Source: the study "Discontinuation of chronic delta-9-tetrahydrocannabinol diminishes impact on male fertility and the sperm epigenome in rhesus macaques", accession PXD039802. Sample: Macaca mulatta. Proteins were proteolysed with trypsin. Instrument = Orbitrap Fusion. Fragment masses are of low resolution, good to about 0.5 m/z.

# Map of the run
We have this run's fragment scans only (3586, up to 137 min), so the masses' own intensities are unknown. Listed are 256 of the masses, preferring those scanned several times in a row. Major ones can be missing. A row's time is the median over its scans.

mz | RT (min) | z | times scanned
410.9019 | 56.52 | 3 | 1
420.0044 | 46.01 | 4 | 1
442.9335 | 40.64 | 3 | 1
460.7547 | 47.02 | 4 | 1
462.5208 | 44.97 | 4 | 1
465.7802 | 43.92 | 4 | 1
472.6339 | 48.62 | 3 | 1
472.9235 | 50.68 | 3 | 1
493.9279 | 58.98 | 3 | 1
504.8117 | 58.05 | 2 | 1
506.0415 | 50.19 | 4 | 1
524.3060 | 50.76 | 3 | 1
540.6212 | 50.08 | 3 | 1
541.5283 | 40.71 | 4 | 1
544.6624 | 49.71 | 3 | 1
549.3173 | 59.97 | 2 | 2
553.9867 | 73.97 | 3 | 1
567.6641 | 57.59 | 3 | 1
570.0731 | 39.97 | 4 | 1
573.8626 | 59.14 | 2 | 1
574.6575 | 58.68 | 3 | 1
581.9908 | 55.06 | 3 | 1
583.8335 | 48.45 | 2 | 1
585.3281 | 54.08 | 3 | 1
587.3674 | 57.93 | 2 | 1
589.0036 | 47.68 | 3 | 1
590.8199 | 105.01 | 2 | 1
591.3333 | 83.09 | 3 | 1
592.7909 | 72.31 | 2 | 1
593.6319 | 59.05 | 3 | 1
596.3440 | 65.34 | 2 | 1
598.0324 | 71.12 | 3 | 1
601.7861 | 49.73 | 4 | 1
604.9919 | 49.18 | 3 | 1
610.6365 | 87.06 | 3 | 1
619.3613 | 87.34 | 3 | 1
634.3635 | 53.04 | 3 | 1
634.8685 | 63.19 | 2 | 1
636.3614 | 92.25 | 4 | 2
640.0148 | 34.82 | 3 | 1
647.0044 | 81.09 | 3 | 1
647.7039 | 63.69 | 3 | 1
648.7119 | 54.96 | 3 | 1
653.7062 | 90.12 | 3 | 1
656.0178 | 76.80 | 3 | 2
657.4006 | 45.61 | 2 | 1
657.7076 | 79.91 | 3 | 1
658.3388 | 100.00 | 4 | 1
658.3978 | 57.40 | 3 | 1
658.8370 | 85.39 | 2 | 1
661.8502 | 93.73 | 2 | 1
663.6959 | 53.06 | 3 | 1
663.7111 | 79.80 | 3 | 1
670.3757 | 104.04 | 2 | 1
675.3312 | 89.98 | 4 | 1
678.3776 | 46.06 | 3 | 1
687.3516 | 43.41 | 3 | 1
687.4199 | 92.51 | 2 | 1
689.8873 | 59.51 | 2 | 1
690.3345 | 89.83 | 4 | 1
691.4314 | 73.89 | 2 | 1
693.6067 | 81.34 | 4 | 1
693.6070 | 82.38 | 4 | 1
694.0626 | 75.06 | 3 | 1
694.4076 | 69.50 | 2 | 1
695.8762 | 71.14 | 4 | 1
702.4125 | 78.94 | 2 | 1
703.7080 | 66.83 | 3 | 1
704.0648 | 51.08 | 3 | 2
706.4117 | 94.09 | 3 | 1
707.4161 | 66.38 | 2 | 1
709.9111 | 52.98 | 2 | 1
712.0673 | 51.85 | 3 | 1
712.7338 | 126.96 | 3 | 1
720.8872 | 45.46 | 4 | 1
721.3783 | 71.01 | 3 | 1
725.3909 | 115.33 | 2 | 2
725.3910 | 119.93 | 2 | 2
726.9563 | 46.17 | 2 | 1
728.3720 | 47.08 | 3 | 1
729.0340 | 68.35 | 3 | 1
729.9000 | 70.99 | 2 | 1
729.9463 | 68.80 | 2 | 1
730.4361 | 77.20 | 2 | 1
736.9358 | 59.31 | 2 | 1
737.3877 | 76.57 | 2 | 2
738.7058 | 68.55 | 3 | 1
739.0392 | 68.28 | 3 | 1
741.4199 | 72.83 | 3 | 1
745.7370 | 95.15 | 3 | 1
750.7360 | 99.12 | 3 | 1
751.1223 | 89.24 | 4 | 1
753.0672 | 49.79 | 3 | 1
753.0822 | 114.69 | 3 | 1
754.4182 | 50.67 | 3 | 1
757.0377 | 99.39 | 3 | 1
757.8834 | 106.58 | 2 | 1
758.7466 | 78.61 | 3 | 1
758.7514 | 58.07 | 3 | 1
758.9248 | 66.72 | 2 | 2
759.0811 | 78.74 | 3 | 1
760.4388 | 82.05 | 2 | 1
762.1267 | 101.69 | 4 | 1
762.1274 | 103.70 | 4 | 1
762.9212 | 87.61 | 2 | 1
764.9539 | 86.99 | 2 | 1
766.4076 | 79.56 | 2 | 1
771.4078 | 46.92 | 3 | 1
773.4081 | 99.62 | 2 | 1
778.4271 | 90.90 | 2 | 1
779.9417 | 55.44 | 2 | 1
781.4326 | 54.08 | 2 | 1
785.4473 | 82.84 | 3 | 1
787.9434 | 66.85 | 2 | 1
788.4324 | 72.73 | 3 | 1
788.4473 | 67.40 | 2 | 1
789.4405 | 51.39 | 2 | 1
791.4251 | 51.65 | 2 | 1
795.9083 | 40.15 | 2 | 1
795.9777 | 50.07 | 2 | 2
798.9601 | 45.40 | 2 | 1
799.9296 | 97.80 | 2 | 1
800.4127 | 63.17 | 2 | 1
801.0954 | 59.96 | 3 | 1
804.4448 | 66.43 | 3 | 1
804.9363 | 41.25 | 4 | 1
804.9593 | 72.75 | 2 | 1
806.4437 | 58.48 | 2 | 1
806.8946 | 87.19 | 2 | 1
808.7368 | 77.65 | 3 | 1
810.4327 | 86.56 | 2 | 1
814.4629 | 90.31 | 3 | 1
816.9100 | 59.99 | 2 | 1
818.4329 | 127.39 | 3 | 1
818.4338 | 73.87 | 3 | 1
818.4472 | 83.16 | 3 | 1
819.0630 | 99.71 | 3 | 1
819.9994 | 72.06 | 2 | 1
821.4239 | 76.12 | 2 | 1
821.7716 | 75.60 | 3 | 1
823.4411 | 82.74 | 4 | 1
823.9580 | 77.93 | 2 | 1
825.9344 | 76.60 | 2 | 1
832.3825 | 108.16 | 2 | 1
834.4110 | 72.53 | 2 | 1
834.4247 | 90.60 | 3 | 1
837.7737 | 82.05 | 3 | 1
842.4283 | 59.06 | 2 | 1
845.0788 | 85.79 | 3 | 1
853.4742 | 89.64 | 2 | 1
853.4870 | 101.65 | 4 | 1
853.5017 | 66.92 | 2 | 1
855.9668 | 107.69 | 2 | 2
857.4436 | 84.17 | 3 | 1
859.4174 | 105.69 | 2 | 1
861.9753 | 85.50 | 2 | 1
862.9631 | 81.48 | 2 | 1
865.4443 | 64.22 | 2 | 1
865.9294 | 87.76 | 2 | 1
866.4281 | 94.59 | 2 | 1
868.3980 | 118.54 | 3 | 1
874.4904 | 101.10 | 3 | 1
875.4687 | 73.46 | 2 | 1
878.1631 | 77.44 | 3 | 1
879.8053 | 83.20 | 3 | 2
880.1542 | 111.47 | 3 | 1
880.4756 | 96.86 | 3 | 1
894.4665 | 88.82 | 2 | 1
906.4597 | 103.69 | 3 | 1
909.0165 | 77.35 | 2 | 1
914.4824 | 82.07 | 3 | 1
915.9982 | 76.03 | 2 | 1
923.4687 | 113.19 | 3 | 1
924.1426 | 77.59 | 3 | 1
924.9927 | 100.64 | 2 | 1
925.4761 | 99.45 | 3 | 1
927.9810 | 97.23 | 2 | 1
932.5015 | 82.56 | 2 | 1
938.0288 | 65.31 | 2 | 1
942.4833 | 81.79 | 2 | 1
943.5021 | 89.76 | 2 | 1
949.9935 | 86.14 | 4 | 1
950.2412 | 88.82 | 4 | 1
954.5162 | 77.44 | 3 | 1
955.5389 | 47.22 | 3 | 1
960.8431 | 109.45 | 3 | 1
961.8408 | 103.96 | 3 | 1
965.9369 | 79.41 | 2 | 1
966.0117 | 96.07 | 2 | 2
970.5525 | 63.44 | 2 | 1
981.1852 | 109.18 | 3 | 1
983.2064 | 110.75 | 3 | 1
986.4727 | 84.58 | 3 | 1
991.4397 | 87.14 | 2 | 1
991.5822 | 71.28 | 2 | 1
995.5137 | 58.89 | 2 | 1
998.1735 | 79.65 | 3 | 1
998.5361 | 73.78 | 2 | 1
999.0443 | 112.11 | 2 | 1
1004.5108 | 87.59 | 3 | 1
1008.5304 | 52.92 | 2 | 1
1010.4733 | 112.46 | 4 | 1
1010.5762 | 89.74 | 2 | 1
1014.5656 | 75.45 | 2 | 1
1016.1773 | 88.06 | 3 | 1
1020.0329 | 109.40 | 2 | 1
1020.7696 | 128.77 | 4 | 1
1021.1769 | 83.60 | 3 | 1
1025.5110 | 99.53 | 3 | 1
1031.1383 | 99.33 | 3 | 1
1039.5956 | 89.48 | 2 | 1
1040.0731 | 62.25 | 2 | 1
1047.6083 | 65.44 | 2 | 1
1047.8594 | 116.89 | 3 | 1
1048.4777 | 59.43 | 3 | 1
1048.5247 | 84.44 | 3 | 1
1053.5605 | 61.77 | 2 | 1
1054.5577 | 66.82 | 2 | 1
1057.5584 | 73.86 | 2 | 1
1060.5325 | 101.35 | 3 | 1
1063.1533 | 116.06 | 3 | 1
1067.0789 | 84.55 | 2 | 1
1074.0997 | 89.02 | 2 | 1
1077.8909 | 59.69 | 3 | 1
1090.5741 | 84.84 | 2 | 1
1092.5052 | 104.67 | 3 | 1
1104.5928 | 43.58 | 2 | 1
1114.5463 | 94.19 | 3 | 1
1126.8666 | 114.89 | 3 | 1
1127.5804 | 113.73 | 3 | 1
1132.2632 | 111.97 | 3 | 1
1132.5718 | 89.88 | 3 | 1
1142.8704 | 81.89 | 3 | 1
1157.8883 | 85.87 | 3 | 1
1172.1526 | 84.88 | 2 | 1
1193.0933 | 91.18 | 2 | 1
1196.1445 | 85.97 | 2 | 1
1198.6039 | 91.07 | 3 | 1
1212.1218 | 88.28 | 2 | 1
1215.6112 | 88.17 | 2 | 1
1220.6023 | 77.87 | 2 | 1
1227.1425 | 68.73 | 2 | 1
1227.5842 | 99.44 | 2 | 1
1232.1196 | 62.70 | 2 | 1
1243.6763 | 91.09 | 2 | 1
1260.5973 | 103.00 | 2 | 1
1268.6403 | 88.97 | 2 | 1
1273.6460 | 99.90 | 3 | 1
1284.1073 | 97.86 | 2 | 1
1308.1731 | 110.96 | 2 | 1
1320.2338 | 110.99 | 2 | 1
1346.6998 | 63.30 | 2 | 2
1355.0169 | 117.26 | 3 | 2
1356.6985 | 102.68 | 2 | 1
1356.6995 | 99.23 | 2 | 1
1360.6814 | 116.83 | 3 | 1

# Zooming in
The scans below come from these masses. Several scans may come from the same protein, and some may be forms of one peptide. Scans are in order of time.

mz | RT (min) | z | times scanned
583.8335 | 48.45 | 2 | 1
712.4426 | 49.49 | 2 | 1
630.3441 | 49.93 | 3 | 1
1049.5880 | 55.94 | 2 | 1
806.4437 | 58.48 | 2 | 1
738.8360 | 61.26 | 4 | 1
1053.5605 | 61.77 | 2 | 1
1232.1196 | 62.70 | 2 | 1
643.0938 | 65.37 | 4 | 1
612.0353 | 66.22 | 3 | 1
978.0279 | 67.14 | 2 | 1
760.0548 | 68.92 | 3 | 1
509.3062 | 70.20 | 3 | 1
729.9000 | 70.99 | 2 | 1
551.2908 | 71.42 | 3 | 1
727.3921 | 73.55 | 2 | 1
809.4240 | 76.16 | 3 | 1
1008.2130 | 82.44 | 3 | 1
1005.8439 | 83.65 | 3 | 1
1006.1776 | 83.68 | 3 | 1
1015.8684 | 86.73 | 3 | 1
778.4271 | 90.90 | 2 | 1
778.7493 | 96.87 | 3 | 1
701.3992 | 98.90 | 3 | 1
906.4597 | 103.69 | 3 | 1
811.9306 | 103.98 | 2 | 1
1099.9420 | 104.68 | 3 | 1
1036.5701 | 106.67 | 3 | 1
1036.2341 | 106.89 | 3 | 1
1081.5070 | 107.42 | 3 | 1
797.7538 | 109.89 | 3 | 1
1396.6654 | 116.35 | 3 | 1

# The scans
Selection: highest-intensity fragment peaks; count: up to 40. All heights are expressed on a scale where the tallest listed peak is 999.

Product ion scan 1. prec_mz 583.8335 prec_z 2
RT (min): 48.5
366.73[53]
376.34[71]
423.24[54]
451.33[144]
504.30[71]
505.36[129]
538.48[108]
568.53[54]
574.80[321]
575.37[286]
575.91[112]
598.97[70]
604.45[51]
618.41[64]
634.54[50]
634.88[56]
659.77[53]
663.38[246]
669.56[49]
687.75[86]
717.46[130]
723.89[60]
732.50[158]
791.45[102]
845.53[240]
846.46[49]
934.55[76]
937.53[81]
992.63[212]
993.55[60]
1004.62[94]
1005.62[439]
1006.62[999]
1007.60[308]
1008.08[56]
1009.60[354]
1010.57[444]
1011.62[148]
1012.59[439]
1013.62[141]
Identified fragments: 663.38 -> y5, 791.45 -> y6, 376.34 -> b1, 504.30 -> b2, 618.41 -> b3, 732.50 -> b4, 845.53 -> b5, 992.63 -> b6, 574.80 -> precursor-18^2+, 846.46 -> b5 M+1, 993.55 -> b6 M+1
Proposed peptide: (+304.21)-AQNNLFR
Conf.: firm
From: Aminopeptidase (ANPEP, F6VKN1)

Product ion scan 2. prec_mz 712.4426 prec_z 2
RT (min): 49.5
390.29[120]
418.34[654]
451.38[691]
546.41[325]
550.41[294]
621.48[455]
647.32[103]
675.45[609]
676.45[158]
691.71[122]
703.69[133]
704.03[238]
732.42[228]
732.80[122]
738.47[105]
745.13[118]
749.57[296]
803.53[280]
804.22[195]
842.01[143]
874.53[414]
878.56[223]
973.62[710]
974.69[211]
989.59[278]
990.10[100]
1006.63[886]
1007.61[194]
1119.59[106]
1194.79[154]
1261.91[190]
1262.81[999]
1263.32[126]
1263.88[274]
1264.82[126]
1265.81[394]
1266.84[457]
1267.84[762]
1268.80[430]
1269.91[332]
Identified fragments: 451.38 -> y1, 550.41 -> y2, 621.48 -> y3, 749.57 -> y4, 878.56 -> y5, 1006.63 -> y6, 418.34 -> b1, 546.41 -> b2, 675.45 -> b3, 803.53 -> b4, 874.53 -> b5, 973.62 -> b6, 732.42 -> y4-17, 989.59 -> y6-17, 390.29 -> a1, 647.32 -> a3, 703.69 -> precursor-18^2+, 676.45 -> b3 M+1, 974.69 -> b6 M+1, 1007.61 -> y6 M+1
Proposed peptide: (+304.21)-IQEQAVK(+304.21)
Conf.: firm
From: Aldo-keto reductase family 1 member B10 (AKR1B10, H9EX79)

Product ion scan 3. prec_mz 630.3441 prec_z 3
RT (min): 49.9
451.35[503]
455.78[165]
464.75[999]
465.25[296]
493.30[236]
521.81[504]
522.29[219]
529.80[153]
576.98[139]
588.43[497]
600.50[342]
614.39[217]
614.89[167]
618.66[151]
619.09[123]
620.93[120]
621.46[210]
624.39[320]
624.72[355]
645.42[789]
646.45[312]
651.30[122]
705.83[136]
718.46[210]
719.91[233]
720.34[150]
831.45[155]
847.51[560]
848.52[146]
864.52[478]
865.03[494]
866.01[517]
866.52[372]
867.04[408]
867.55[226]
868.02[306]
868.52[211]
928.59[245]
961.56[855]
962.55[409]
Identified fragments: 451.35 -> y1, 588.43 -> y2, 645.42 -> y3, 831.45 -> y4, 928.59 -> y5, 464.75 -> y5^2+, 521.81 -> y6^2+, 493.30 -> b2, 718.46 -> b4, 847.51 -> b5, 961.56 -> b6, 529.80 -> b7^2+, 651.30 -> b9^2+, 719.91 -> b10^2+, 624.72 -> precursor-18^3+, 646.45 -> y3 M+1, 848.52 -> b5 M+1, 962.55 -> b6 M+1
Proposed peptide: (+304.21)-TSPQENPWGHK(+304.21)
Conf.: firm
From: Amine oxidase (EGK_14339, G7MNG0)

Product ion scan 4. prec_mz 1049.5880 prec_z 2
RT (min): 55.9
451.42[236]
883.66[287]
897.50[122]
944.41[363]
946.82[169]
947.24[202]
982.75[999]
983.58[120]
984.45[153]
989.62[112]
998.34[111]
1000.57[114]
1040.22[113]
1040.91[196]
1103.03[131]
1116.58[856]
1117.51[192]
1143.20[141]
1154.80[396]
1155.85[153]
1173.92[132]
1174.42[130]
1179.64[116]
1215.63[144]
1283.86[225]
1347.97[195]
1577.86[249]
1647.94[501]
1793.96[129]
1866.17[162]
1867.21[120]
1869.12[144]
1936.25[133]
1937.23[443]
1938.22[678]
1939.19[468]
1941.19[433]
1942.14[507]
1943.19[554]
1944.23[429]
Identified fragments: 451.42 -> y1, 883.66 -> y2, 982.75 -> y3, 1154.80 -> y5, 1283.86 -> y6, 1577.86 -> y8, 944.41 -> b5, 1116.58 -> b7, 1215.63 -> b8, 1647.94 -> b9, 984.45 -> b6-17, 1040.91 -> precursor-18^2+, 983.58 -> y3 M+1, 1117.51 -> b7 M+1, 1155.85 -> y5 M+1
Proposed peptide: (+304.21)-SEYMEGDVK(+304.21)K(+304.21)
Conf.: firm
From: Aminopeptidase (ANPEP, F6VKN1)

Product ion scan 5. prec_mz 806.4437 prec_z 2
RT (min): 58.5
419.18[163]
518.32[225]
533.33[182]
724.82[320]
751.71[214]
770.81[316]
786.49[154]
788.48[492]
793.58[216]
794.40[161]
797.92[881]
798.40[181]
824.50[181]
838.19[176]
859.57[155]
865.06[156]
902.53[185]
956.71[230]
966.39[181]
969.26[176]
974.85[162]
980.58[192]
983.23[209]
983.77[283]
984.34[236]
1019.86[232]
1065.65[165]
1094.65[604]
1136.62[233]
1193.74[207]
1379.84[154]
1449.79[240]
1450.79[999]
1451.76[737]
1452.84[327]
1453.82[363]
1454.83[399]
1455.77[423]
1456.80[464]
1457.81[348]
Identified fragments: 824.50 -> y7, 980.58 -> y9, 1094.65 -> y10, 1193.74 -> y11, 419.18 -> b1, 518.32 -> b2, 788.48 -> b5, 902.53 -> b6, 1065.65 -> b7, 1136.62 -> b8
Proposed peptide: (+304.21)-NVNGVNYASITR
Conf.: firm
From: Cathepsin Z (CTSZ, G7N4B3)

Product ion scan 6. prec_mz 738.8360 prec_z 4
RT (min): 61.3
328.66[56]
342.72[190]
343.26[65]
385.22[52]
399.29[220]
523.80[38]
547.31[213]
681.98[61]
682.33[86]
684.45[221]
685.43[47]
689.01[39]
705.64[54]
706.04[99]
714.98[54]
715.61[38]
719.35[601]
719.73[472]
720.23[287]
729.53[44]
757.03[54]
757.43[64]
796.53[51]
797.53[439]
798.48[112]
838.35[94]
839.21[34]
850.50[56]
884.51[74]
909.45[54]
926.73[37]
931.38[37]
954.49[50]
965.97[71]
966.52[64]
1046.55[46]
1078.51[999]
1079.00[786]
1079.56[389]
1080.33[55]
Identified fragments: 838.35 -> y8, 909.45 -> y9, 1046.55 -> y10, 523.80 -> y10^2+, 884.51 -> y16^2+, 965.97 -> y17^2+, 1078.51 -> y19^2+, 719.35 -> y19^3+, 547.31 -> b2, 684.45 -> b3, 342.72 -> b3^2+, 797.53 -> b4, 399.29 -> b4^2+, 682.33 -> b14^3+, 706.04 -> b15^3+, 685.43 -> b3 M+1, 798.48 -> b4 M+1, 839.21 -> y8 M+1
Proposed peptide: (+304.21)-NQHIPQYC(+57.02)GSC(+57.02)WAHASTSAMADR
Conf.: good
From: Cathepsin Z (CTSZ, G7N4B3)

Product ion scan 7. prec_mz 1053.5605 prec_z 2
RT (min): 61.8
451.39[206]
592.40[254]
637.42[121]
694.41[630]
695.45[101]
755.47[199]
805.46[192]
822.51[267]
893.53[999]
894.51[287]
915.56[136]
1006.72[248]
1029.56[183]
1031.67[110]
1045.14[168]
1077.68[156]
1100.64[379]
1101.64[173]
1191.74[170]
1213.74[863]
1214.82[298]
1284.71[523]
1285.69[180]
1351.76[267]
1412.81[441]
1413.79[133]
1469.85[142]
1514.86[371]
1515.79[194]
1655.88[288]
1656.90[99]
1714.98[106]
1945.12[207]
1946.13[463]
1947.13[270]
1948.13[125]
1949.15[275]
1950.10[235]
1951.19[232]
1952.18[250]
Identified fragments: 451.39 -> y1, 637.42 -> y3, 694.41 -> y4, 822.51 -> y5, 893.53 -> y6, 1006.72 -> y7, 1077.68 -> y8, 1191.74 -> y9, 1351.76 -> y10, 1514.86 -> y11, 1714.98 -> y13, 592.40 -> b3, 755.47 -> b4, 915.56 -> b5, 1029.56 -> b6, 1100.64 -> b7, 1213.74 -> b8, 1284.71 -> b9, 1412.81 -> b10, 1469.85 -> b11, 1655.88 -> b13, 805.46 -> y5-17, 695.45 -> y4 M+1, 894.51 -> y6 M+1, 1101.64 -> b7 M+1, 1214.82 -> b8 M+1, 1285.69 -> b9 M+1, 1413.79 -> b10 M+1, 1515.79 -> y11 M+1, 1656.90 -> b13 M+1
Proposed peptide: (+304.21)-STVYC(+57.02)NAIAQGGEK(+304.21)
Conf.: firm
From: Aminopeptidase (ANPEP, F6VKN1)

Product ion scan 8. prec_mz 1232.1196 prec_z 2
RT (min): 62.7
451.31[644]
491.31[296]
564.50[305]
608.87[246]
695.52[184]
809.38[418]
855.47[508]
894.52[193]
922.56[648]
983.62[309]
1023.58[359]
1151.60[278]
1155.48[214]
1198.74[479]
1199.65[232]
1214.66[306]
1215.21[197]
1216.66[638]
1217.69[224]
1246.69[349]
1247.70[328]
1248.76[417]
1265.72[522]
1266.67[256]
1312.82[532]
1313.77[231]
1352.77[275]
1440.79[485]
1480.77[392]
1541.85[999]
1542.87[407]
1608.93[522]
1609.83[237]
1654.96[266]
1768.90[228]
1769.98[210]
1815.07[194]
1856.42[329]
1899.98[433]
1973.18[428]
Identified fragments: 451.31 -> y1, 564.50 -> y2, 695.52 -> y3, 855.47 -> y4, 983.62 -> y5, 1198.74 -> y7, 1312.82 -> y8, 1440.79 -> y9, 1541.85 -> y10, 1654.96 -> y11, 1815.07 -> y12, 1973.18 -> y14, 491.31 -> b2, 809.38 -> b5, 922.56 -> b6, 1023.58 -> b7, 1151.60 -> b8, 1265.72 -> b9, 1352.77 -> b10, 1480.77 -> b11, 1608.93 -> b12, 1768.90 -> b13, 1899.98 -> b14, 894.52 -> a6, 1199.65 -> y7 M+1, 1266.67 -> b9 M+1, 1313.77 -> y8 M+1, 1542.87 -> y10 M+1, 1609.83 -> b12 M+1, 1769.98 -> b13 M+1
Proposed peptide: (+304.21)-GEGTC(+57.02)ITQNSQQC(+57.02)MLK(+304.21)
Conf.: firm
From: Acrosomal vesicle protein 1 (ACRV1, F6VYA2)

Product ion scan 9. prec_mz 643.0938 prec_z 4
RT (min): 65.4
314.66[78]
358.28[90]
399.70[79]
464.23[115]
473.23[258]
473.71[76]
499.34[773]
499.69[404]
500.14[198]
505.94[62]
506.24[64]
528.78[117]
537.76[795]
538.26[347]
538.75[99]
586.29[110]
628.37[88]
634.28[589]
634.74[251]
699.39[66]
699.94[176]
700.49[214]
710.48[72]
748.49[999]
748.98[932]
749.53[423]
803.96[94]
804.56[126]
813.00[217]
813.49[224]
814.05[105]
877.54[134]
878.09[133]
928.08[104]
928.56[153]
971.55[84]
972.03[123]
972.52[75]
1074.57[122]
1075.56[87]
Identified fragments: 699.94 -> y9^2+, 748.49 -> y10^2+, 499.69 -> y10^3+, 813.00 -> y11^2+, 877.54 -> y12^2+, 928.08 -> y13^2+, 971.55 -> y14^2+, 499.34 -> b2, 628.37 -> b3, 314.66 -> b3^2+, 358.28 -> b4^2+, 473.23 -> b6^2+, 1074.57 -> b7, 537.76 -> b7^2+, 586.29 -> b8^2+, 634.74 -> b9^2+, 803.96 -> y11-18^2+, 1075.56 -> b7 M+1
Proposed peptide: (+304.21)-GHESTEEPPLFSSYK(+304.21)PR
Conf.: firm
From: Amine oxidase (EGK_14339, G7MNG0)

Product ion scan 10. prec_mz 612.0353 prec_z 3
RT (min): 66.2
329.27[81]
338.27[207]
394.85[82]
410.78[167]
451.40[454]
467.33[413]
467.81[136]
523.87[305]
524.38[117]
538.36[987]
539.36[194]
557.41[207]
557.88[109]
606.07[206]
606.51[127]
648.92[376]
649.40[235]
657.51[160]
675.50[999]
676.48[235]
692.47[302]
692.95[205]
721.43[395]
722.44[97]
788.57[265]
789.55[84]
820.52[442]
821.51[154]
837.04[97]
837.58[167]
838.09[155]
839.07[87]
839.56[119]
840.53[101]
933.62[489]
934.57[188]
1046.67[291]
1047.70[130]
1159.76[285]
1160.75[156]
Identified fragments: 451.40 -> y1, 538.36 -> y2, 675.50 -> y3, 338.27 -> y3^2+, 788.57 -> y4, 394.85 -> y4^2+, 557.41 -> y7^2+, 721.43 -> b4, 820.52 -> b5, 410.78 -> b5^2+, 933.62 -> b6, 467.33 -> b6^2+, 1046.67 -> b7, 523.87 -> b7^2+, 1159.76 -> b8, 648.92 -> b9^2+, 692.47 -> b10^2+, 657.51 -> y3-18, 539.36 -> y2 M+1, 676.48 -> y3 M+1, 722.44 -> b4 M+1, 789.55 -> y4 M+1, 821.51 -> b5 M+1, 934.57 -> b6 M+1, 1047.70 -> b7 M+1, 1160.75 -> b8 M+1
Proposed peptide: (+304.21)-EATDVIIIHSK(+304.21)
Conf.: firm
From: Aminopeptidase (ANPEP, F6VKN1)

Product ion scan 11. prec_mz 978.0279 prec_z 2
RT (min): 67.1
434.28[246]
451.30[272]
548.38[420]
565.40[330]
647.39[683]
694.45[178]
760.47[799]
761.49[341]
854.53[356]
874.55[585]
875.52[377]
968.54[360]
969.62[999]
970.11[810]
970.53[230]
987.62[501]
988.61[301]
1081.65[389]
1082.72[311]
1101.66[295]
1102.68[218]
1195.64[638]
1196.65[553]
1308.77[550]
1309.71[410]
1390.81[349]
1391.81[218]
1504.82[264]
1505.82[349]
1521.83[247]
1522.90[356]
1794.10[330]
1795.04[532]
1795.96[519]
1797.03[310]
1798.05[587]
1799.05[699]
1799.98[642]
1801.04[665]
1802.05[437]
Identified fragments: 451.30 -> y1, 565.40 -> y2, 694.45 -> y3, 854.53 -> y4, 968.54 -> y5, 1081.65 -> y6, 1195.64 -> y7, 1308.77 -> y8, 1521.83 -> y10, 434.28 -> b1, 548.38 -> b2, 647.39 -> b3, 760.47 -> b4, 874.55 -> b5, 987.62 -> b6, 1101.66 -> b7, 1390.81 -> b9, 1504.82 -> b10, 761.49 -> b4 M+1, 875.52 -> b5 M+1, 988.61 -> b6 M+1, 1082.72 -> y6 M+1, 1102.68 -> b7 M+1, 1196.65 -> y7 M+1, 1309.71 -> y8 M+1, 1391.81 -> b9 M+1
Proposed peptide: (+304.21)-ENVLNINC(+57.02)ENK(+304.21)
Conf.: firm
From: SLIT and NTRK like family member 2 (SLITRK2, G7NRX2)

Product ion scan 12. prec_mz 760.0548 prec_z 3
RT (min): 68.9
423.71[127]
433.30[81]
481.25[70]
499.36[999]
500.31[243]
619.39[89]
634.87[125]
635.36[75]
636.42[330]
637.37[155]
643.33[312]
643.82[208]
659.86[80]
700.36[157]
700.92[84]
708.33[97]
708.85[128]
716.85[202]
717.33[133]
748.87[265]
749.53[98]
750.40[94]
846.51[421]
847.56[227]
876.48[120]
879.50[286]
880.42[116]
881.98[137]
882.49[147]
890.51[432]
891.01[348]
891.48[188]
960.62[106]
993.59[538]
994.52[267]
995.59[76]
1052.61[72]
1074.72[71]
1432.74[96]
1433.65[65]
Identified fragments: 499.36 -> y4, 636.42 -> y5, 749.53 -> y6, 846.51 -> y7, 960.62 -> y8, 1074.72 -> y9, 643.33 -> y11^2+, 700.36 -> y12^2+, 433.30 -> b1, 619.39 -> b2, 879.50 -> b4, 993.59 -> b5, 659.86 -> b8^2+, 1432.74 -> b9, 716.85 -> b9^2+, 890.51 -> b12^2+, 1052.61 -> b15^2+, 423.71 -> y7^2+ or y11-17^3+, 500.31 -> y4 M+1, 637.37 -> y5 M+1, 847.56 -> y7 M+1, 880.42 -> b4 M+1, 994.52 -> b5 M+1, 1433.65 -> b9 M+1
Proposed peptide: (+304.21)-QWMENPNNNPIHPNLR
Conf.: firm
From: Aminopeptidase (ANPEP, F6VKN1)

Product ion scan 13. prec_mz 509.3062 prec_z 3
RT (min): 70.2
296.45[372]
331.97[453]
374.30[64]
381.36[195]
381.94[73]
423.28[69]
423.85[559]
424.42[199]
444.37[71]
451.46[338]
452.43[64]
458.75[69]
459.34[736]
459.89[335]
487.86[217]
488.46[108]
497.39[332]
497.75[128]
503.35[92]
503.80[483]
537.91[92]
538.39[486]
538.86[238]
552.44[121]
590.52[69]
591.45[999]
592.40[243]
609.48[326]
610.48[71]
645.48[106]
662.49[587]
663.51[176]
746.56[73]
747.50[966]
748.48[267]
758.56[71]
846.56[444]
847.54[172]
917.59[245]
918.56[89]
Identified fragments: 451.46 -> y1, 552.44 -> y2, 609.48 -> y3, 747.50 -> b4, 374.30 -> b4^2+, 846.56 -> b5, 423.85 -> b5^2+, 917.59 -> b6, 459.34 -> b6^2+, 487.86 -> b7^2+, 538.39 -> b8^2+, 381.36 -> y5-18^2+, 503.35 -> precursor-18^3+, 452.43 -> y1 M+1, 610.48 -> y3 M+1, 748.48 -> b4 M+1, 847.54 -> b5 M+1, 918.56 -> b6 M+1
Proposed peptide: (+304.21)-VDLDVAGTK(+304.21)
Conf.: firm
From: Amine oxidase (EGK_14339, G7MNG0)

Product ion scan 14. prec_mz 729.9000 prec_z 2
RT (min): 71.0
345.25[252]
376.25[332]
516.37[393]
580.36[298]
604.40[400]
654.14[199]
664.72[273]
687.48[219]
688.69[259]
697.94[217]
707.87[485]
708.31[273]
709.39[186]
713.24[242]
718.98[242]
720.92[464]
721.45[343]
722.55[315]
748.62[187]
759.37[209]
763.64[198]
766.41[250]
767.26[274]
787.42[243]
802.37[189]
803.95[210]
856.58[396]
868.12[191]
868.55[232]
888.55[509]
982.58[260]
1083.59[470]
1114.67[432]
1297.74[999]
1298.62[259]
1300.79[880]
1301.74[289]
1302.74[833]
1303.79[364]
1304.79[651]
Identified fragments: 345.25 -> y3, 982.58 -> y8, 1083.59 -> y9, 376.25 -> b1, 787.42 -> b4, 888.55 -> b5, 1114.67 -> b7, 720.92 -> precursor-18^2+
Proposed peptide: (+304.21)-ATFYTPEGLR
Conf.: firm
From: Amine oxidase (EGK_14339, G7MNG0)

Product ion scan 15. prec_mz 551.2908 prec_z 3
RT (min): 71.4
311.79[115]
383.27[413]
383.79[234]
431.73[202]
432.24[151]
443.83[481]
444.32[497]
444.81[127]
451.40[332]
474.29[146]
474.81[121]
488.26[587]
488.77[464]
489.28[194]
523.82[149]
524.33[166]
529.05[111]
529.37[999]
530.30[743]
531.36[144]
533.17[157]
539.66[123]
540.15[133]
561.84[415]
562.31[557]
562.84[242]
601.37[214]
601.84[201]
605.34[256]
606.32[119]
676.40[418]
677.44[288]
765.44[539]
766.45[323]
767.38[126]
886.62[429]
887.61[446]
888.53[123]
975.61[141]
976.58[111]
Identified fragments: 432.24 -> y4, 529.37 -> y5, 676.40 -> y6, 886.62 -> y8, 443.83 -> y8^2+, 523.82 -> y9^2+, 605.34 -> b3, 765.44 -> b4, 975.61 -> b6, 488.26 -> b6^2+, 561.84 -> b7^2+, 601.37 -> b8-18^2+, 606.32 -> b3 M+1, 766.45 -> b4 M+1, 976.58 -> b6 M+1
Proposed peptide: (+304.21)-DGQC(+57.02)PLFPVTGR selected as M+1
Conf.: good
From: Putative protease inhibitor WAP8 (EGK_02358, F7HTE2)

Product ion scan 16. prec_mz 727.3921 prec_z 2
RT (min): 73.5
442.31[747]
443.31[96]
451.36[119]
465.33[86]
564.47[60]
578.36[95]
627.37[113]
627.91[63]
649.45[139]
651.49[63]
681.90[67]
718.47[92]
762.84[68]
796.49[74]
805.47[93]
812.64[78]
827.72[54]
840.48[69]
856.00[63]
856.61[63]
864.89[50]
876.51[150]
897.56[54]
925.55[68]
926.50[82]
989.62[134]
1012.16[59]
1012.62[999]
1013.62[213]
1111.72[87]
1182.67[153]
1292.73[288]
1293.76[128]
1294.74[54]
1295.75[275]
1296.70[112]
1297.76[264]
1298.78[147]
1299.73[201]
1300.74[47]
Identified fragments: 442.31 -> y4, 805.47 -> y7, 876.51 -> y8, 989.62 -> y9, 465.33 -> b1, 578.36 -> b2, 649.45 -> b3, 796.49 -> b4, 897.56 -> b5, 1012.62 -> b6, 1111.72 -> b7, 1182.67 -> b8, 718.47 -> precursor-18^2+, 443.31 -> y4 M+1, 1013.62 -> b6 M+1
Proposed peptide: (+304.21)-C(+57.02)LAFTDVAPR
Conf.: firm
From: Amine oxidase (EGK_14339, G7MNG0)

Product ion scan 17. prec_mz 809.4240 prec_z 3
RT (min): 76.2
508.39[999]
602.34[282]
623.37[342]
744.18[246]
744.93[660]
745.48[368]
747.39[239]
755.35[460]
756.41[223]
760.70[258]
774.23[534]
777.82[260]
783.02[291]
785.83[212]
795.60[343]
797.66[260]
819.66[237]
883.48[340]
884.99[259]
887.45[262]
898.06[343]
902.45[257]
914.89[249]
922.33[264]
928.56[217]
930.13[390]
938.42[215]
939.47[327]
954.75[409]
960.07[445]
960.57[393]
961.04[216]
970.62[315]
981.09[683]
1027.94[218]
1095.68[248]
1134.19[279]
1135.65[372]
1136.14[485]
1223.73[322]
Identified fragments: 508.39 -> y2, 623.37 -> y3, 938.42 -> y5, 602.34 -> y7^2+, 755.35 -> b4, 883.48 -> b6, 1095.68 -> b8, 1223.73 -> b9, 744.93 -> b11^2+, 902.45 -> b13^2+, 960.07 -> b14^2+, 884.99 -> y13-18^2+, 756.41 -> b4 M+1
Proposed peptide: (+304.21)-SFTDGALVQHQEWDGK(+304.21)
Conf.: good
From: Fatty acid binding protein 5 (FABP5, F6YIY5)

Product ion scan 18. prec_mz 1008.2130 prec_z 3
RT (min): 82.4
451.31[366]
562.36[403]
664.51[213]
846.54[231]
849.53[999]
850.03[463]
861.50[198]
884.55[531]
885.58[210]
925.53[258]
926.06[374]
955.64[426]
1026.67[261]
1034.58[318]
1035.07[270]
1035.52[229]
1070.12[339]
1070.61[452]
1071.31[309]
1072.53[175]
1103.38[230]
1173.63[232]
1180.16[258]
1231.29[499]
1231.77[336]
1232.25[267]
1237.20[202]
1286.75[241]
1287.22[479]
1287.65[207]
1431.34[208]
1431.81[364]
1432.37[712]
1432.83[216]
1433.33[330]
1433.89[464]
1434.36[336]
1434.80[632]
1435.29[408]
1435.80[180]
Identified fragments: 451.31 -> y1, 664.51 -> y3, 884.55 -> y5, 955.64 -> y6, 1026.67 -> y7, 1173.63 -> y8, 1231.29 -> y17^2+, 562.36 -> b2, 925.53 -> b11^2+, 1034.58 -> b13^2+, 1070.12 -> b14^2+, 1180.16 -> b16^2+, 1237.20 -> b17^2+, 1286.75 -> b18^2+ or y18-18^2+, 885.58 -> y5 M+1
Proposed peptide: (+304.21)-QEPGSNEEIK(+304.21)EFAAGYNVK(+304.21)
Conf.: good
From: Glutathione peroxidase (GPX4, A0A1D5Q3A0)

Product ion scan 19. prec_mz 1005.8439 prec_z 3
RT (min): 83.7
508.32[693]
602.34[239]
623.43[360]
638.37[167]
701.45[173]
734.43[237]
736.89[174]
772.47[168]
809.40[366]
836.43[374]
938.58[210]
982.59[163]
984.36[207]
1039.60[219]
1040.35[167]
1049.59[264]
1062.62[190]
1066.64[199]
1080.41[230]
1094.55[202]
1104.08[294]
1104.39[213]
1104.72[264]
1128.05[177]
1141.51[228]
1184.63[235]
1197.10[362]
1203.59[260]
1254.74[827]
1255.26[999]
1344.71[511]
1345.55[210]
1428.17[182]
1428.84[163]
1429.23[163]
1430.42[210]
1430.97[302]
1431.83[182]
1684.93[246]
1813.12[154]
Compared with scan 17, this peptide measures about 589.26 Da heavier. Shared peaks include scan 17's y2, y3, y5 and y7^2+. Shifted by that mass, divided by the ion's charge: scan 17's b4 to 1344.71 (b9 here), b8 to 1684.93 (b13 here), b11^2+ to 1039.60 (b16^2+ here), b13^2+ to 1197.10 (b18^2+ here), b14^2+ to 1254.74 (b19^2+ here).
Identified fragments: 508.32 -> y2, 623.43 -> y3, 809.40 -> y4, 938.58 -> y5, 1066.64 -> y6, 1203.59 -> y7, 602.34 -> y7^2+, 1430.97 -> y9, 772.47 -> y10^2+, 836.43 -> y12^2+, 1141.51 -> y17^2+, 734.43 -> b4, 1344.71 -> b9, 701.45 -> b10^2+, 736.89 -> b11^2+, 1684.93 -> b13, 1039.60 -> b16^2+, 1104.08 -> b17^2+, 1197.10 -> b18^2+, 1254.74 -> b19^2+, 1049.59 -> y6-17, 1345.55 -> b9 M+1, 1431.83 -> y9 M+1
Proposed peptide: (+304.21)-TQTVC(+57.02)SFTDGALVQHQEWDGK(+304.21)
Conf.: firm
From: Fatty acid binding protein 5 (FABP5, F6YIY5)

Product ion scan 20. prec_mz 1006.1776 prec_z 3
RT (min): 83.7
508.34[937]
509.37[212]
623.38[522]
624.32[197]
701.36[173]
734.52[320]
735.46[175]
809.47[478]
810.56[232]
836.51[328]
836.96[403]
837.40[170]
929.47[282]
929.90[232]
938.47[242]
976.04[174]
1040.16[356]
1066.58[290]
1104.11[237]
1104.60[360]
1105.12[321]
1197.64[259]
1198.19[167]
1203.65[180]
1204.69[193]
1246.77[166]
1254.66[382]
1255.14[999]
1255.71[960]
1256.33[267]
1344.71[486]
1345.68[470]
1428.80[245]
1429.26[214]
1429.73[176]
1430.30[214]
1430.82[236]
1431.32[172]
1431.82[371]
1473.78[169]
Identified fragments: 508.34 -> y2, 623.38 -> y3, 809.47 -> y4, 938.47 -> y5, 1066.58 -> y6, 1203.65 -> y7, 1431.82 -> y9, 836.96 -> y12^2+, 734.52 -> b4, 1344.71 -> b9, 701.36 -> b10^2+, 976.04 -> b15^2+, 1040.16 -> b16^2+, 1104.60 -> b17^2+, 1197.64 -> b18^2+, 1255.14 -> b19^2+, 509.37 -> y2 M+1, 624.32 -> y3 M+1, 735.46 -> b4 M+1, 810.56 -> y4 M+1, 1345.68 -> b9 M+1
Proposed peptide: (+304.21)-TQTVC(+57.02)SFTDGALVQ(+0.98)HQEWDGK(+304.21)
Conf.: speculative
Lower-ranked matches: (+304.21)-TQTVC(+57.02)SFTDGALVQHQEWDGK(+304.21) selected as M+1, speculative; (+304.21)-TQ(+0.98)TVC(+57.02)SFTDGALVQHQEWDGK(+304.21), speculative
From: Fatty acid binding protein 5 (FABP5, F6YIY5), if the peptide is right

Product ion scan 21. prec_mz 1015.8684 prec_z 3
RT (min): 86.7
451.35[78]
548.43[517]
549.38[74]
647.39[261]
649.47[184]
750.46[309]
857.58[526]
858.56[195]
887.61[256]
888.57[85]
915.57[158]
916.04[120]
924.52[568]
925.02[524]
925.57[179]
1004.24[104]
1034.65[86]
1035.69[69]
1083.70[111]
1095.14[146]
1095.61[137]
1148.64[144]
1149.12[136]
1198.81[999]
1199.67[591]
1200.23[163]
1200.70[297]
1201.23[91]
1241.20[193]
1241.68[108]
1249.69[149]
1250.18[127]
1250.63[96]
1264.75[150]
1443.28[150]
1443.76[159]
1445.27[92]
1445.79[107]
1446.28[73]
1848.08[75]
Identified fragments: 451.35 -> y1, 548.43 -> y2, 649.47 -> y3, 750.46 -> y4, 887.61 -> y5, 1034.65 -> y6, 1264.75 -> y8, 1848.08 -> y13, 924.52 -> y13^2+, 1095.14 -> y16^2+, 1200.23 -> y18^2+, 647.39 -> b4, 857.58 -> b6, 1083.70 -> b8, 1198.81 -> b9, 1148.64 -> b18^2+, 1249.69 -> b20^2+, 915.57 -> y13-18^2+, 549.38 -> y2 M+1, 858.56 -> b6 M+1, 888.57 -> y5 M+1, 1035.69 -> y6 M+1, 1199.67 -> b9 M+1
Proposed peptide: (+304.21)-GPSTPLPEDPNWSVTEFHTTPK(+304.21)
Conf.: firm
From: Aminopeptidase (ANPEP, F6VKN1)

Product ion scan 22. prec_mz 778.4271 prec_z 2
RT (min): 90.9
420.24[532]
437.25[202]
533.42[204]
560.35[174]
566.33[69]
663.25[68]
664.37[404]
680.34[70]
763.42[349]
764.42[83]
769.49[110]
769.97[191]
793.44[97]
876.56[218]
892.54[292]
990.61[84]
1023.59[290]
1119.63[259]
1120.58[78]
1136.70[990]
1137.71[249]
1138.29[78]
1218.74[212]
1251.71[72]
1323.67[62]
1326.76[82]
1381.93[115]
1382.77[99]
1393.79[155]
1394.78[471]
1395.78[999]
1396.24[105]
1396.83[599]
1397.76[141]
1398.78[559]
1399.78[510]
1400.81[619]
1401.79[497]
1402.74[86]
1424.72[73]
Identified fragments: 437.25 -> y3, 566.33 -> y4, 680.34 -> y5, 793.44 -> y6, 892.54 -> y7, 1023.59 -> y8, 1136.70 -> y9, 420.24 -> b1, 533.42 -> b2, 664.37 -> b3, 763.42 -> b4, 876.56 -> b5, 990.61 -> b6, 1119.63 -> b7, 1218.74 -> b8, 1381.93 -> b9, 663.25 -> y5-17, 769.49 -> precursor-18^2+, 764.42 -> b4 M+1, 1120.58 -> b7 M+1, 1137.71 -> y9 M+1, 1382.77 -> b9 M+1
Proposed peptide: (+304.21)-DLMVLNEVYR
Conf.: firm
From: Aminopeptidase (ANPEP, F6VKN1)

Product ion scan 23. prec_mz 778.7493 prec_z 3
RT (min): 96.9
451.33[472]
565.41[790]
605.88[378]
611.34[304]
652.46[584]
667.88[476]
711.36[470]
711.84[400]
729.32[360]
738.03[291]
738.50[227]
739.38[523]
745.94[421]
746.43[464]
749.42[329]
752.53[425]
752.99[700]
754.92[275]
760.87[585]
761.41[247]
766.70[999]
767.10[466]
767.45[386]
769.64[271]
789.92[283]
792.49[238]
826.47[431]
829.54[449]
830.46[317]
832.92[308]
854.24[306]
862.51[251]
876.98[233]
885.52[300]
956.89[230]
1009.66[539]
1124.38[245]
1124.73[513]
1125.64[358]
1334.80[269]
Identified fragments: -
Proposed peptide: no reliable match

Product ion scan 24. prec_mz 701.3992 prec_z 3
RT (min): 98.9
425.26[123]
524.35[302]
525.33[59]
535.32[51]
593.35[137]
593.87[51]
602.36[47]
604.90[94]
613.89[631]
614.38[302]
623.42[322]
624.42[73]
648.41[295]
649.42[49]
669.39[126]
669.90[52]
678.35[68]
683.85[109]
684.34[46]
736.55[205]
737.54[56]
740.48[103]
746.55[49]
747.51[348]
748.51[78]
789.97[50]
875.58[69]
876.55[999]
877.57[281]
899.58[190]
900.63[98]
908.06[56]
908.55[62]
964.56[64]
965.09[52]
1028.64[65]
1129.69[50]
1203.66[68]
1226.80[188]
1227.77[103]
Identified fragments: 425.26 -> y3, 524.35 -> y4, 623.42 -> y5, 736.55 -> y6, 899.58 -> y7, 1028.64 -> y8, 1129.69 -> y9, 1226.80 -> y10, 613.89 -> y10^2+, 678.35 -> y11^2+, 535.32 -> b2, 648.41 -> b3, 747.51 -> b4, 876.55 -> b5, 1203.66 -> b8, 602.36 -> b8^2+, 683.85 -> b9^2+, 740.48 -> b10^2+, 789.97 -> b11^2+, 908.06 -> b13^2+, 964.56 -> b14^2+, 604.90 -> y10-18^2+, 669.39 -> y11-18^2+, 593.35 -> b8-18^2+, 525.33 -> y4 M+1, 624.42 -> y5 M+1, 649.42 -> b3 M+1, 737.54 -> y6 M+1, 748.51 -> b4 M+1, 877.57 -> b5 M+1, 900.63 -> y7 M+1, 1227.77 -> y10 M+1
Proposed peptide: (+304.21)-TELVEPTEYLVVHLR
Conf.: firm
From: Aminopeptidase (ANPEP, F6VKN1)

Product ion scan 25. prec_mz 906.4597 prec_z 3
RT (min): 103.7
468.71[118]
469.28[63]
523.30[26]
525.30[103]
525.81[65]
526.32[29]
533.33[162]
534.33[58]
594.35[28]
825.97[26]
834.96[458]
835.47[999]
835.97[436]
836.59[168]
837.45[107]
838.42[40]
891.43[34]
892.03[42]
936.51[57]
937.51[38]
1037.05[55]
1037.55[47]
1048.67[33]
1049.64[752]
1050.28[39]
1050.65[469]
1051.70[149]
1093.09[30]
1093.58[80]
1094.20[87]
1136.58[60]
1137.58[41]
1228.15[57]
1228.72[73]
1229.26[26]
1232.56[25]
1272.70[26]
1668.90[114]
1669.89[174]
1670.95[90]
Identified fragments: 533.33 -> y4, 1668.90 -> y14, 834.96 -> y14^2+, 891.43 -> y15^2+, 523.30 -> b2, 594.35 -> b3, 936.51 -> b6, 468.71 -> b6^2+, 1049.64 -> b7, 525.30 -> b7^2+, 1093.09 -> b17^2+, 825.97 -> y14-18^2+, 534.33 -> y4 M+1, 937.51 -> b6 M+1
Proposed peptide: (+304.21)-SMADQVLPPGWQEEQAITWAR
Conf.: good
From: Amine oxidase (EGK_14339, G7MNG0)

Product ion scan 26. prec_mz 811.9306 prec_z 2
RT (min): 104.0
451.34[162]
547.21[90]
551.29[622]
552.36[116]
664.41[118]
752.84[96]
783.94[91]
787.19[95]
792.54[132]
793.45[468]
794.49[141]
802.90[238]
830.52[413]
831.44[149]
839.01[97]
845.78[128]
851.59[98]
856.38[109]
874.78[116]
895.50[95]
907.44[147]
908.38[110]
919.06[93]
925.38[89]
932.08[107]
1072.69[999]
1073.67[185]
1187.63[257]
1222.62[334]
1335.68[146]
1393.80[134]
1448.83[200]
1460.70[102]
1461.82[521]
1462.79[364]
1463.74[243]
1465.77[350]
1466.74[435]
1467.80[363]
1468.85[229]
Identified fragments: 830.52 -> y7, 1072.69 -> y9, 1187.63 -> y10, 551.29 -> b2, 664.41 -> b3, 793.45 -> b4, 907.44 -> b6, 1222.62 -> b8, 1335.68 -> b9, 1448.83 -> b10, 802.90 -> precursor-18^2+, 552.36 -> b2 M+1, 794.49 -> b4 M+1, 831.44 -> y7 M+1, 908.38 -> b6 M+1, 1073.67 -> y9 M+1
Proposed peptide: (+304.21)-MDLEGGWELLR
Conf.: firm
From: HEAT repeat-containing protein 7A (EGK_19363, G7N0B2)

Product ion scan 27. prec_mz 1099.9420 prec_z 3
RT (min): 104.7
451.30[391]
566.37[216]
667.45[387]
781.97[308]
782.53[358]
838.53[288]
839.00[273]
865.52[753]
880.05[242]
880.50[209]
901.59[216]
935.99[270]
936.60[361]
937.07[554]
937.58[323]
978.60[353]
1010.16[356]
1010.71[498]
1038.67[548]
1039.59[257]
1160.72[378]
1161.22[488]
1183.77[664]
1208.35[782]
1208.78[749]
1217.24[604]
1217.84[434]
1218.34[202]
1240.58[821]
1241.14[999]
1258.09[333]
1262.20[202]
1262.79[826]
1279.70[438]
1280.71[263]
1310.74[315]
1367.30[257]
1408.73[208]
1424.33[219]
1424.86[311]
Identified fragments: 451.30 -> y1, 566.37 -> y2, 865.52 -> y5, 978.60 -> y6, 1279.70 -> y9, 1408.73 -> y10, 901.59 -> b6, 781.97 -> b12^2+, 838.53 -> b13^2+, 1010.16 -> b16^2+, 1160.72 -> b19^2+, 1217.24 -> b20^2+, 1424.33 -> b24^2+, 880.05 -> b14-18^2+, 936.60 -> b15-18^2+, 1208.35 -> b20-18^2+, 1280.71 -> y9 M+1
Proposed peptide: (+304.21)-GVQIQAHPSQLVLTLEGEDIGELDK(+304.21)
Conf.: good
From: Beta-catenin-interacting protein 1 (CLSTN1, F7HLC1)

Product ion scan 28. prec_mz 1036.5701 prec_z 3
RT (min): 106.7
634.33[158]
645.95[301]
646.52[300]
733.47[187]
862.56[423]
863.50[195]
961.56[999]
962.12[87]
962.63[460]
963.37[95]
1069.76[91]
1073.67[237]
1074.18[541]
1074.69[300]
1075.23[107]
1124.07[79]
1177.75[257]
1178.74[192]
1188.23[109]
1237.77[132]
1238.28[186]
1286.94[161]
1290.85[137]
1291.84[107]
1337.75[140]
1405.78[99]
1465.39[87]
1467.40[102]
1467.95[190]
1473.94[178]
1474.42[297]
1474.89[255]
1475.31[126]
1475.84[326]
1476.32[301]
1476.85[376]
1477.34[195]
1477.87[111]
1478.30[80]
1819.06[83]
Identified fragments: 1177.75 -> y8, 1290.85 -> y9, 645.95 -> y9^2+, 1405.78 -> y10, 1074.18 -> y16^2+, 1124.07 -> y17^2+, 1188.23 -> y18^2+, 1237.77 -> y19^2+, 1337.75 -> y21^2+, 634.33 -> b3, 733.47 -> b4, 862.56 -> b5, 961.56 -> b6, 1467.40 -> b21^2+, 863.50 -> b5 M+1, 1178.74 -> y8 M+1, 1291.84 -> y9 M+1
Proposed peptide: (+304.21)-ETVVEVPQ(+0.98)VTWEDIGGLEDVK(+304.21)R
Conf.: tentative
Lower-ranked matches: (+304.21)-ETVVEVPQVTWEDIGGLEDVK(+304.21)R selected as M+1, speculative
From: Transitional endoplasmic reticulum ATPase (VCP, A0A5K1V3J7)

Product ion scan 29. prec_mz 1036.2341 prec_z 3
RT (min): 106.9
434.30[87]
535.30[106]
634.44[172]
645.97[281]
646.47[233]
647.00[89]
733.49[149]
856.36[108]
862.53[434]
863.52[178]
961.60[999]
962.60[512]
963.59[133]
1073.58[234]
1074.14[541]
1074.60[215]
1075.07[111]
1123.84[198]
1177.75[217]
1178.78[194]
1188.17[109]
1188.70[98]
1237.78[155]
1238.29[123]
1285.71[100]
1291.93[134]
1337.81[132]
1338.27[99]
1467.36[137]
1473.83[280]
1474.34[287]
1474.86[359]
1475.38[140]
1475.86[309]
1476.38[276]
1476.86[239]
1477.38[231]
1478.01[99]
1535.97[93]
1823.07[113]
Identified fragments: 1177.75 -> y8, 645.97 -> y9^2+, 1073.58 -> y16^2+, 434.30 -> b1, 535.30 -> b2, 634.44 -> b3, 733.49 -> b4, 862.53 -> b5, 961.60 -> b6, 1285.71 -> b9, 863.52 -> b5 M+1, 962.60 -> b6 M+1, 1178.78 -> y8 M+1
Proposed peptide: (+304.21)-ETVVEVPQVTWEDIGGLEDVK(+304.21)R
Conf.: good
From: Transitional endoplasmic reticulum ATPase (VCP, A0A5K1V3J7)

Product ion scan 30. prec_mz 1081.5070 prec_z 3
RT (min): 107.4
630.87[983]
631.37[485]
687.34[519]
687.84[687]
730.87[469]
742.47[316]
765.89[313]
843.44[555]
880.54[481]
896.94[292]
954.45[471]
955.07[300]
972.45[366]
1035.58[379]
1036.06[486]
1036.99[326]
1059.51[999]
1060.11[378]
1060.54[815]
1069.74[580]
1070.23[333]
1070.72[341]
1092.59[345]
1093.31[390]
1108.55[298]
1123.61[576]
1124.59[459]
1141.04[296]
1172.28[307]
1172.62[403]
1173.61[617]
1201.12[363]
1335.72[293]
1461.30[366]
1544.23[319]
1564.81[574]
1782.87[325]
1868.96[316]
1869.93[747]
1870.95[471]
Identified fragments: 742.47 -> y5, 843.44 -> y6, 972.45 -> y7, 1059.51 -> y8, 1172.62 -> y9, 1335.72 -> y10, 1564.81 -> y12, 1782.87 -> y14, 1869.93 -> y15, 880.54 -> b5, 1123.61 -> b7, 630.87 -> b8^2+, 687.34 -> b9^2+, 730.87 -> b10^2+, 896.94 -> b13^2+, 954.45 -> b14^2+, 1036.06 -> b15^2+, 1092.59 -> b16^2+, 1461.30 -> b22^2+, 1124.59 -> b7 M+1, 1870.95 -> y15 M+1
Proposed peptide: (+304.21)-LFEGENEHLSSMNN(+0.98)YLSETYQEFR
Conf.: good
Lower-ranked matches: (+304.21)-LFEGENEHLSSMN(+0.98)NYLSETYQEFR, speculative
From: IQ motif containing GTPase activating protein 2 (IQGAP2, A0A5F7ZIQ2)

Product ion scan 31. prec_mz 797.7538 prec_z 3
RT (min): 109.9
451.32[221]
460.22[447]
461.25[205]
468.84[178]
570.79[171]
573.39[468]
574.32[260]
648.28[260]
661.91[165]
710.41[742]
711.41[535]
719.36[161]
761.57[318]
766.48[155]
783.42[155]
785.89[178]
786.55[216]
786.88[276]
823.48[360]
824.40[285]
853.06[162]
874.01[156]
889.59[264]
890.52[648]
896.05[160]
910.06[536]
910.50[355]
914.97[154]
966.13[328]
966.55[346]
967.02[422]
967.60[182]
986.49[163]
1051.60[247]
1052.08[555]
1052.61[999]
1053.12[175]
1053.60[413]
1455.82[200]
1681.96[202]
Identified fragments: 460.22 -> y4, 573.39 -> y5, 710.41 -> y6, 823.48 -> y7, 468.84 -> y8^2+, 1051.60 -> y9, 648.28 -> b3, 761.57 -> b4, 890.52 -> b5, 570.79 -> b7^2+, 1455.82 -> b10, 1681.96 -> b12, 910.06 -> b13^2+, 966.55 -> b14^2+, 1052.08 -> b16^2+, 661.91 -> b9-18^2+, 719.36 -> b10-18^2+
Proposed peptide: (+304.21)-N(+0.98)DLLEYSSLDLLHLGNNR
Conf.: firm
From: SLIT and NTRK like family member 2 (SLITRK2, G7NRX2)

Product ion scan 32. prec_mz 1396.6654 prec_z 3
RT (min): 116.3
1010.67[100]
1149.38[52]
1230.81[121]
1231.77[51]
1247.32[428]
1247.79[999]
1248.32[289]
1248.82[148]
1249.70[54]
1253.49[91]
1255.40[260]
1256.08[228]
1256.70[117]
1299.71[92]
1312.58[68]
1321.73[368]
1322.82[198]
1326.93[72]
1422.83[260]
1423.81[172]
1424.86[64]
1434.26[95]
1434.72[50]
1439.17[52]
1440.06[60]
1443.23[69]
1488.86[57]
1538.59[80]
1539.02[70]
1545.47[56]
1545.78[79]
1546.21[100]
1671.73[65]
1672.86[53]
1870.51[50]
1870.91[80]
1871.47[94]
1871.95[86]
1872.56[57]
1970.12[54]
Identified fragments: 1010.67 -> y6, 1321.73 -> y9, 1422.83 -> y10, 1488.86 -> y23^2+, 1299.71 -> b9, 1671.73 -> b12, 1434.26 -> b22^2+, 1870.91 -> b14-17, 1322.82 -> y9 M+1, 1423.81 -> y10 M+1, 1672.86 -> b12 M+1
Proposed peptide: (+304.21)-VEAM(+15.99)DADC(+57.02)SPQFSQ(+0.98)IC(+57.02)SYEIITPDVPFTVDK(+304.21)
Conf.: speculative
Lower-ranked matches: (+304.21)-VEAM(+15.99)DADC(+57.02)SPQ(+0.98)FSQIC(+57.02)SYEIITPDVPFTVDK(+304.21), speculative
From: Beta-catenin-interacting protein 1 (CLSTN1, F7HLC1), if the peptide is right

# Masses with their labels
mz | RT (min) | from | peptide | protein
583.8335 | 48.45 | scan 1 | (+304.21)-AQNNLFR | ANPEP
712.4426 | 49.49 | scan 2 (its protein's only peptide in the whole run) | (+304.21)-IQEQAVK(+304.21) | AKR1B10 (rests on one peptide)
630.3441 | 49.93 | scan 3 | (+304.21)-TSPQENPWGHK(+304.21) | Amine oxidase (G7MNG0)
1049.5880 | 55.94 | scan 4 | (+304.21)-SEYMEGDVK(+304.21)K(+304.21) | ANPEP
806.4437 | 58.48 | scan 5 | (+304.21)-NVNGVNYASITR | CTSZ
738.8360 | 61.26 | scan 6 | (+304.21)-NQHIPQYC(+57.02)GSC(+57.02)WAHASTSAMADR | CTSZ
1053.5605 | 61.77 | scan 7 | (+304.21)-STVYC(+57.02)NAIAQGGEK(+304.21) | ANPEP
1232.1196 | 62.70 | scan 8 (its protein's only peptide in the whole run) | (+304.21)-GEGTC(+57.02)ITQNSQQC(+57.02)MLK(+304.21) | ACRV1 (rests on one peptide)
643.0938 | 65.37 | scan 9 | (+304.21)-GHESTEEPPLFSSYK(+304.21)PR | Amine oxidase (G7MNG0)
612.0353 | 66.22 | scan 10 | (+304.21)-EATDVIIIHSK(+304.21) | ANPEP
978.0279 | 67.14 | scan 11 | (+304.21)-ENVLNINC(+57.02)ENK(+304.21) | SLITRK2
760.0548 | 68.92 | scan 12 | (+304.21)-QWMENPNNNPIHPNLR | ANPEP
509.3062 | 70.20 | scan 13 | (+304.21)-VDLDVAGTK(+304.21) | Amine oxidase (G7MNG0)
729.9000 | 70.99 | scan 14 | (+304.21)-ATFYTPEGLR | Amine oxidase (G7MNG0)
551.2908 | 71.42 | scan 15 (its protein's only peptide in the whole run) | (+304.21)-DGQC(+57.02)PLFPVTGR selected as M+1 | Putative protease inhibitor WAP8 (F7HTE2) (rests on one peptide)
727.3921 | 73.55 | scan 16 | (+304.21)-C(+57.02)LAFTDVAPR | Amine oxidase (G7MNG0)
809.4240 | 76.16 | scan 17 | (+304.21)-SFTDGALVQHQEWDGK(+304.21) | FABP5
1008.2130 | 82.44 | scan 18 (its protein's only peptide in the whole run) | (+304.21)-QEPGSNEEIK(+304.21)EFAAGYNVK(+304.21) | GPX4 (rests on one peptide)
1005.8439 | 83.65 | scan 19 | (+304.21)-TQTVC(+57.02)SFTDGALVQHQEWDGK(+304.21) | FABP5
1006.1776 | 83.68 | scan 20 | (+304.21)-TQTVC(+57.02)SFTDGALVQ(+0.98)HQEWDGK(+304.21) (only a guess) | FABP5, if the peptide is right
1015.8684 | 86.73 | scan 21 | (+304.21)-GPSTPLPEDPNWSVTEFHTTPK(+304.21) | ANPEP
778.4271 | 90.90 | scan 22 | (+304.21)-DLMVLNEVYR | ANPEP
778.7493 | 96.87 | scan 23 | unknown | -
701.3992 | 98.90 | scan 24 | (+304.21)-TELVEPTEYLVVHLR | ANPEP
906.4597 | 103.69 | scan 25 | (+304.21)-SMADQVLPPGWQEEQAITWAR | Amine oxidase (G7MNG0)
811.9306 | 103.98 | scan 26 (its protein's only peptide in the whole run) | (+304.21)-MDLEGGWELLR | HEAT repeat-containing protein 7A (G7N0B2) (rests on one peptide)
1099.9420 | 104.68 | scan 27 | (+304.21)-GVQIQAHPSQLVLTLEGEDIGELDK(+304.21) | CLSTN1
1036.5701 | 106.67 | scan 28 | (+304.21)-ETVVEVPQ(+0.98)VTWEDIGGLEDVK(+304.21)R (uncertain) | VCP
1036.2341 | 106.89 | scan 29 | (+304.21)-ETVVEVPQVTWEDIGGLEDVK(+304.21)R | VCP
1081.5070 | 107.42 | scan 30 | (+304.21)-LFEGENEHLSSMNN(+0.98)YLSETYQEFR (site uncertain) | IQGAP2
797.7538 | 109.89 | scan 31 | (+304.21)-N(+0.98)DLLEYSSLDLLHLGNNR | SLITRK2
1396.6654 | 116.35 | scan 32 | (+304.21)-VEAM(+15.99)DADC(+57.02)SPQFSQ(+0.98)IC(+57.02)SYEIITPDVPFTVDK(+304.21) (only a guess) | CLSTN1, if the peptide is right

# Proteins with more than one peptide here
- Scans 1, 4, 7, 10, 12, 21, 22 and 24: 8 peptides of Aminopeptidase (ANPEP, F6VKN1). These scans cover residues 116-126, 154-168, 197-206, 254-275, 432-441, 606-612 and 777-806 of its 966 residues.
- Scans 3, 9, 13, 14, 16 and 25: 6 peptides of Amine oxidase (EGK_14339, G7MNG0). These scans cover residues 185-194, 276-292, 491-500, 522-530, 584-594 and 603-623 of its 755 residues.
- Scans 5 and 6: 2 peptides of Cathepsin Z (CTSZ, G7N4B3). These scans cover residues 70-104 of its 303 residues.
- Scans 11 and 31: 2 peptides of SLIT and NTRK like family member 2 (SLITRK2, G7NRX2). These scans cover residues 39-49 and 393-410 of its 845 residues.
- Scans 17 and 19: 2 peptides of Fatty acid binding protein 5 (FABP5, F6YIY5). These scans cover residues 83-103 of its 135 residues. Scan 20 may belong here too.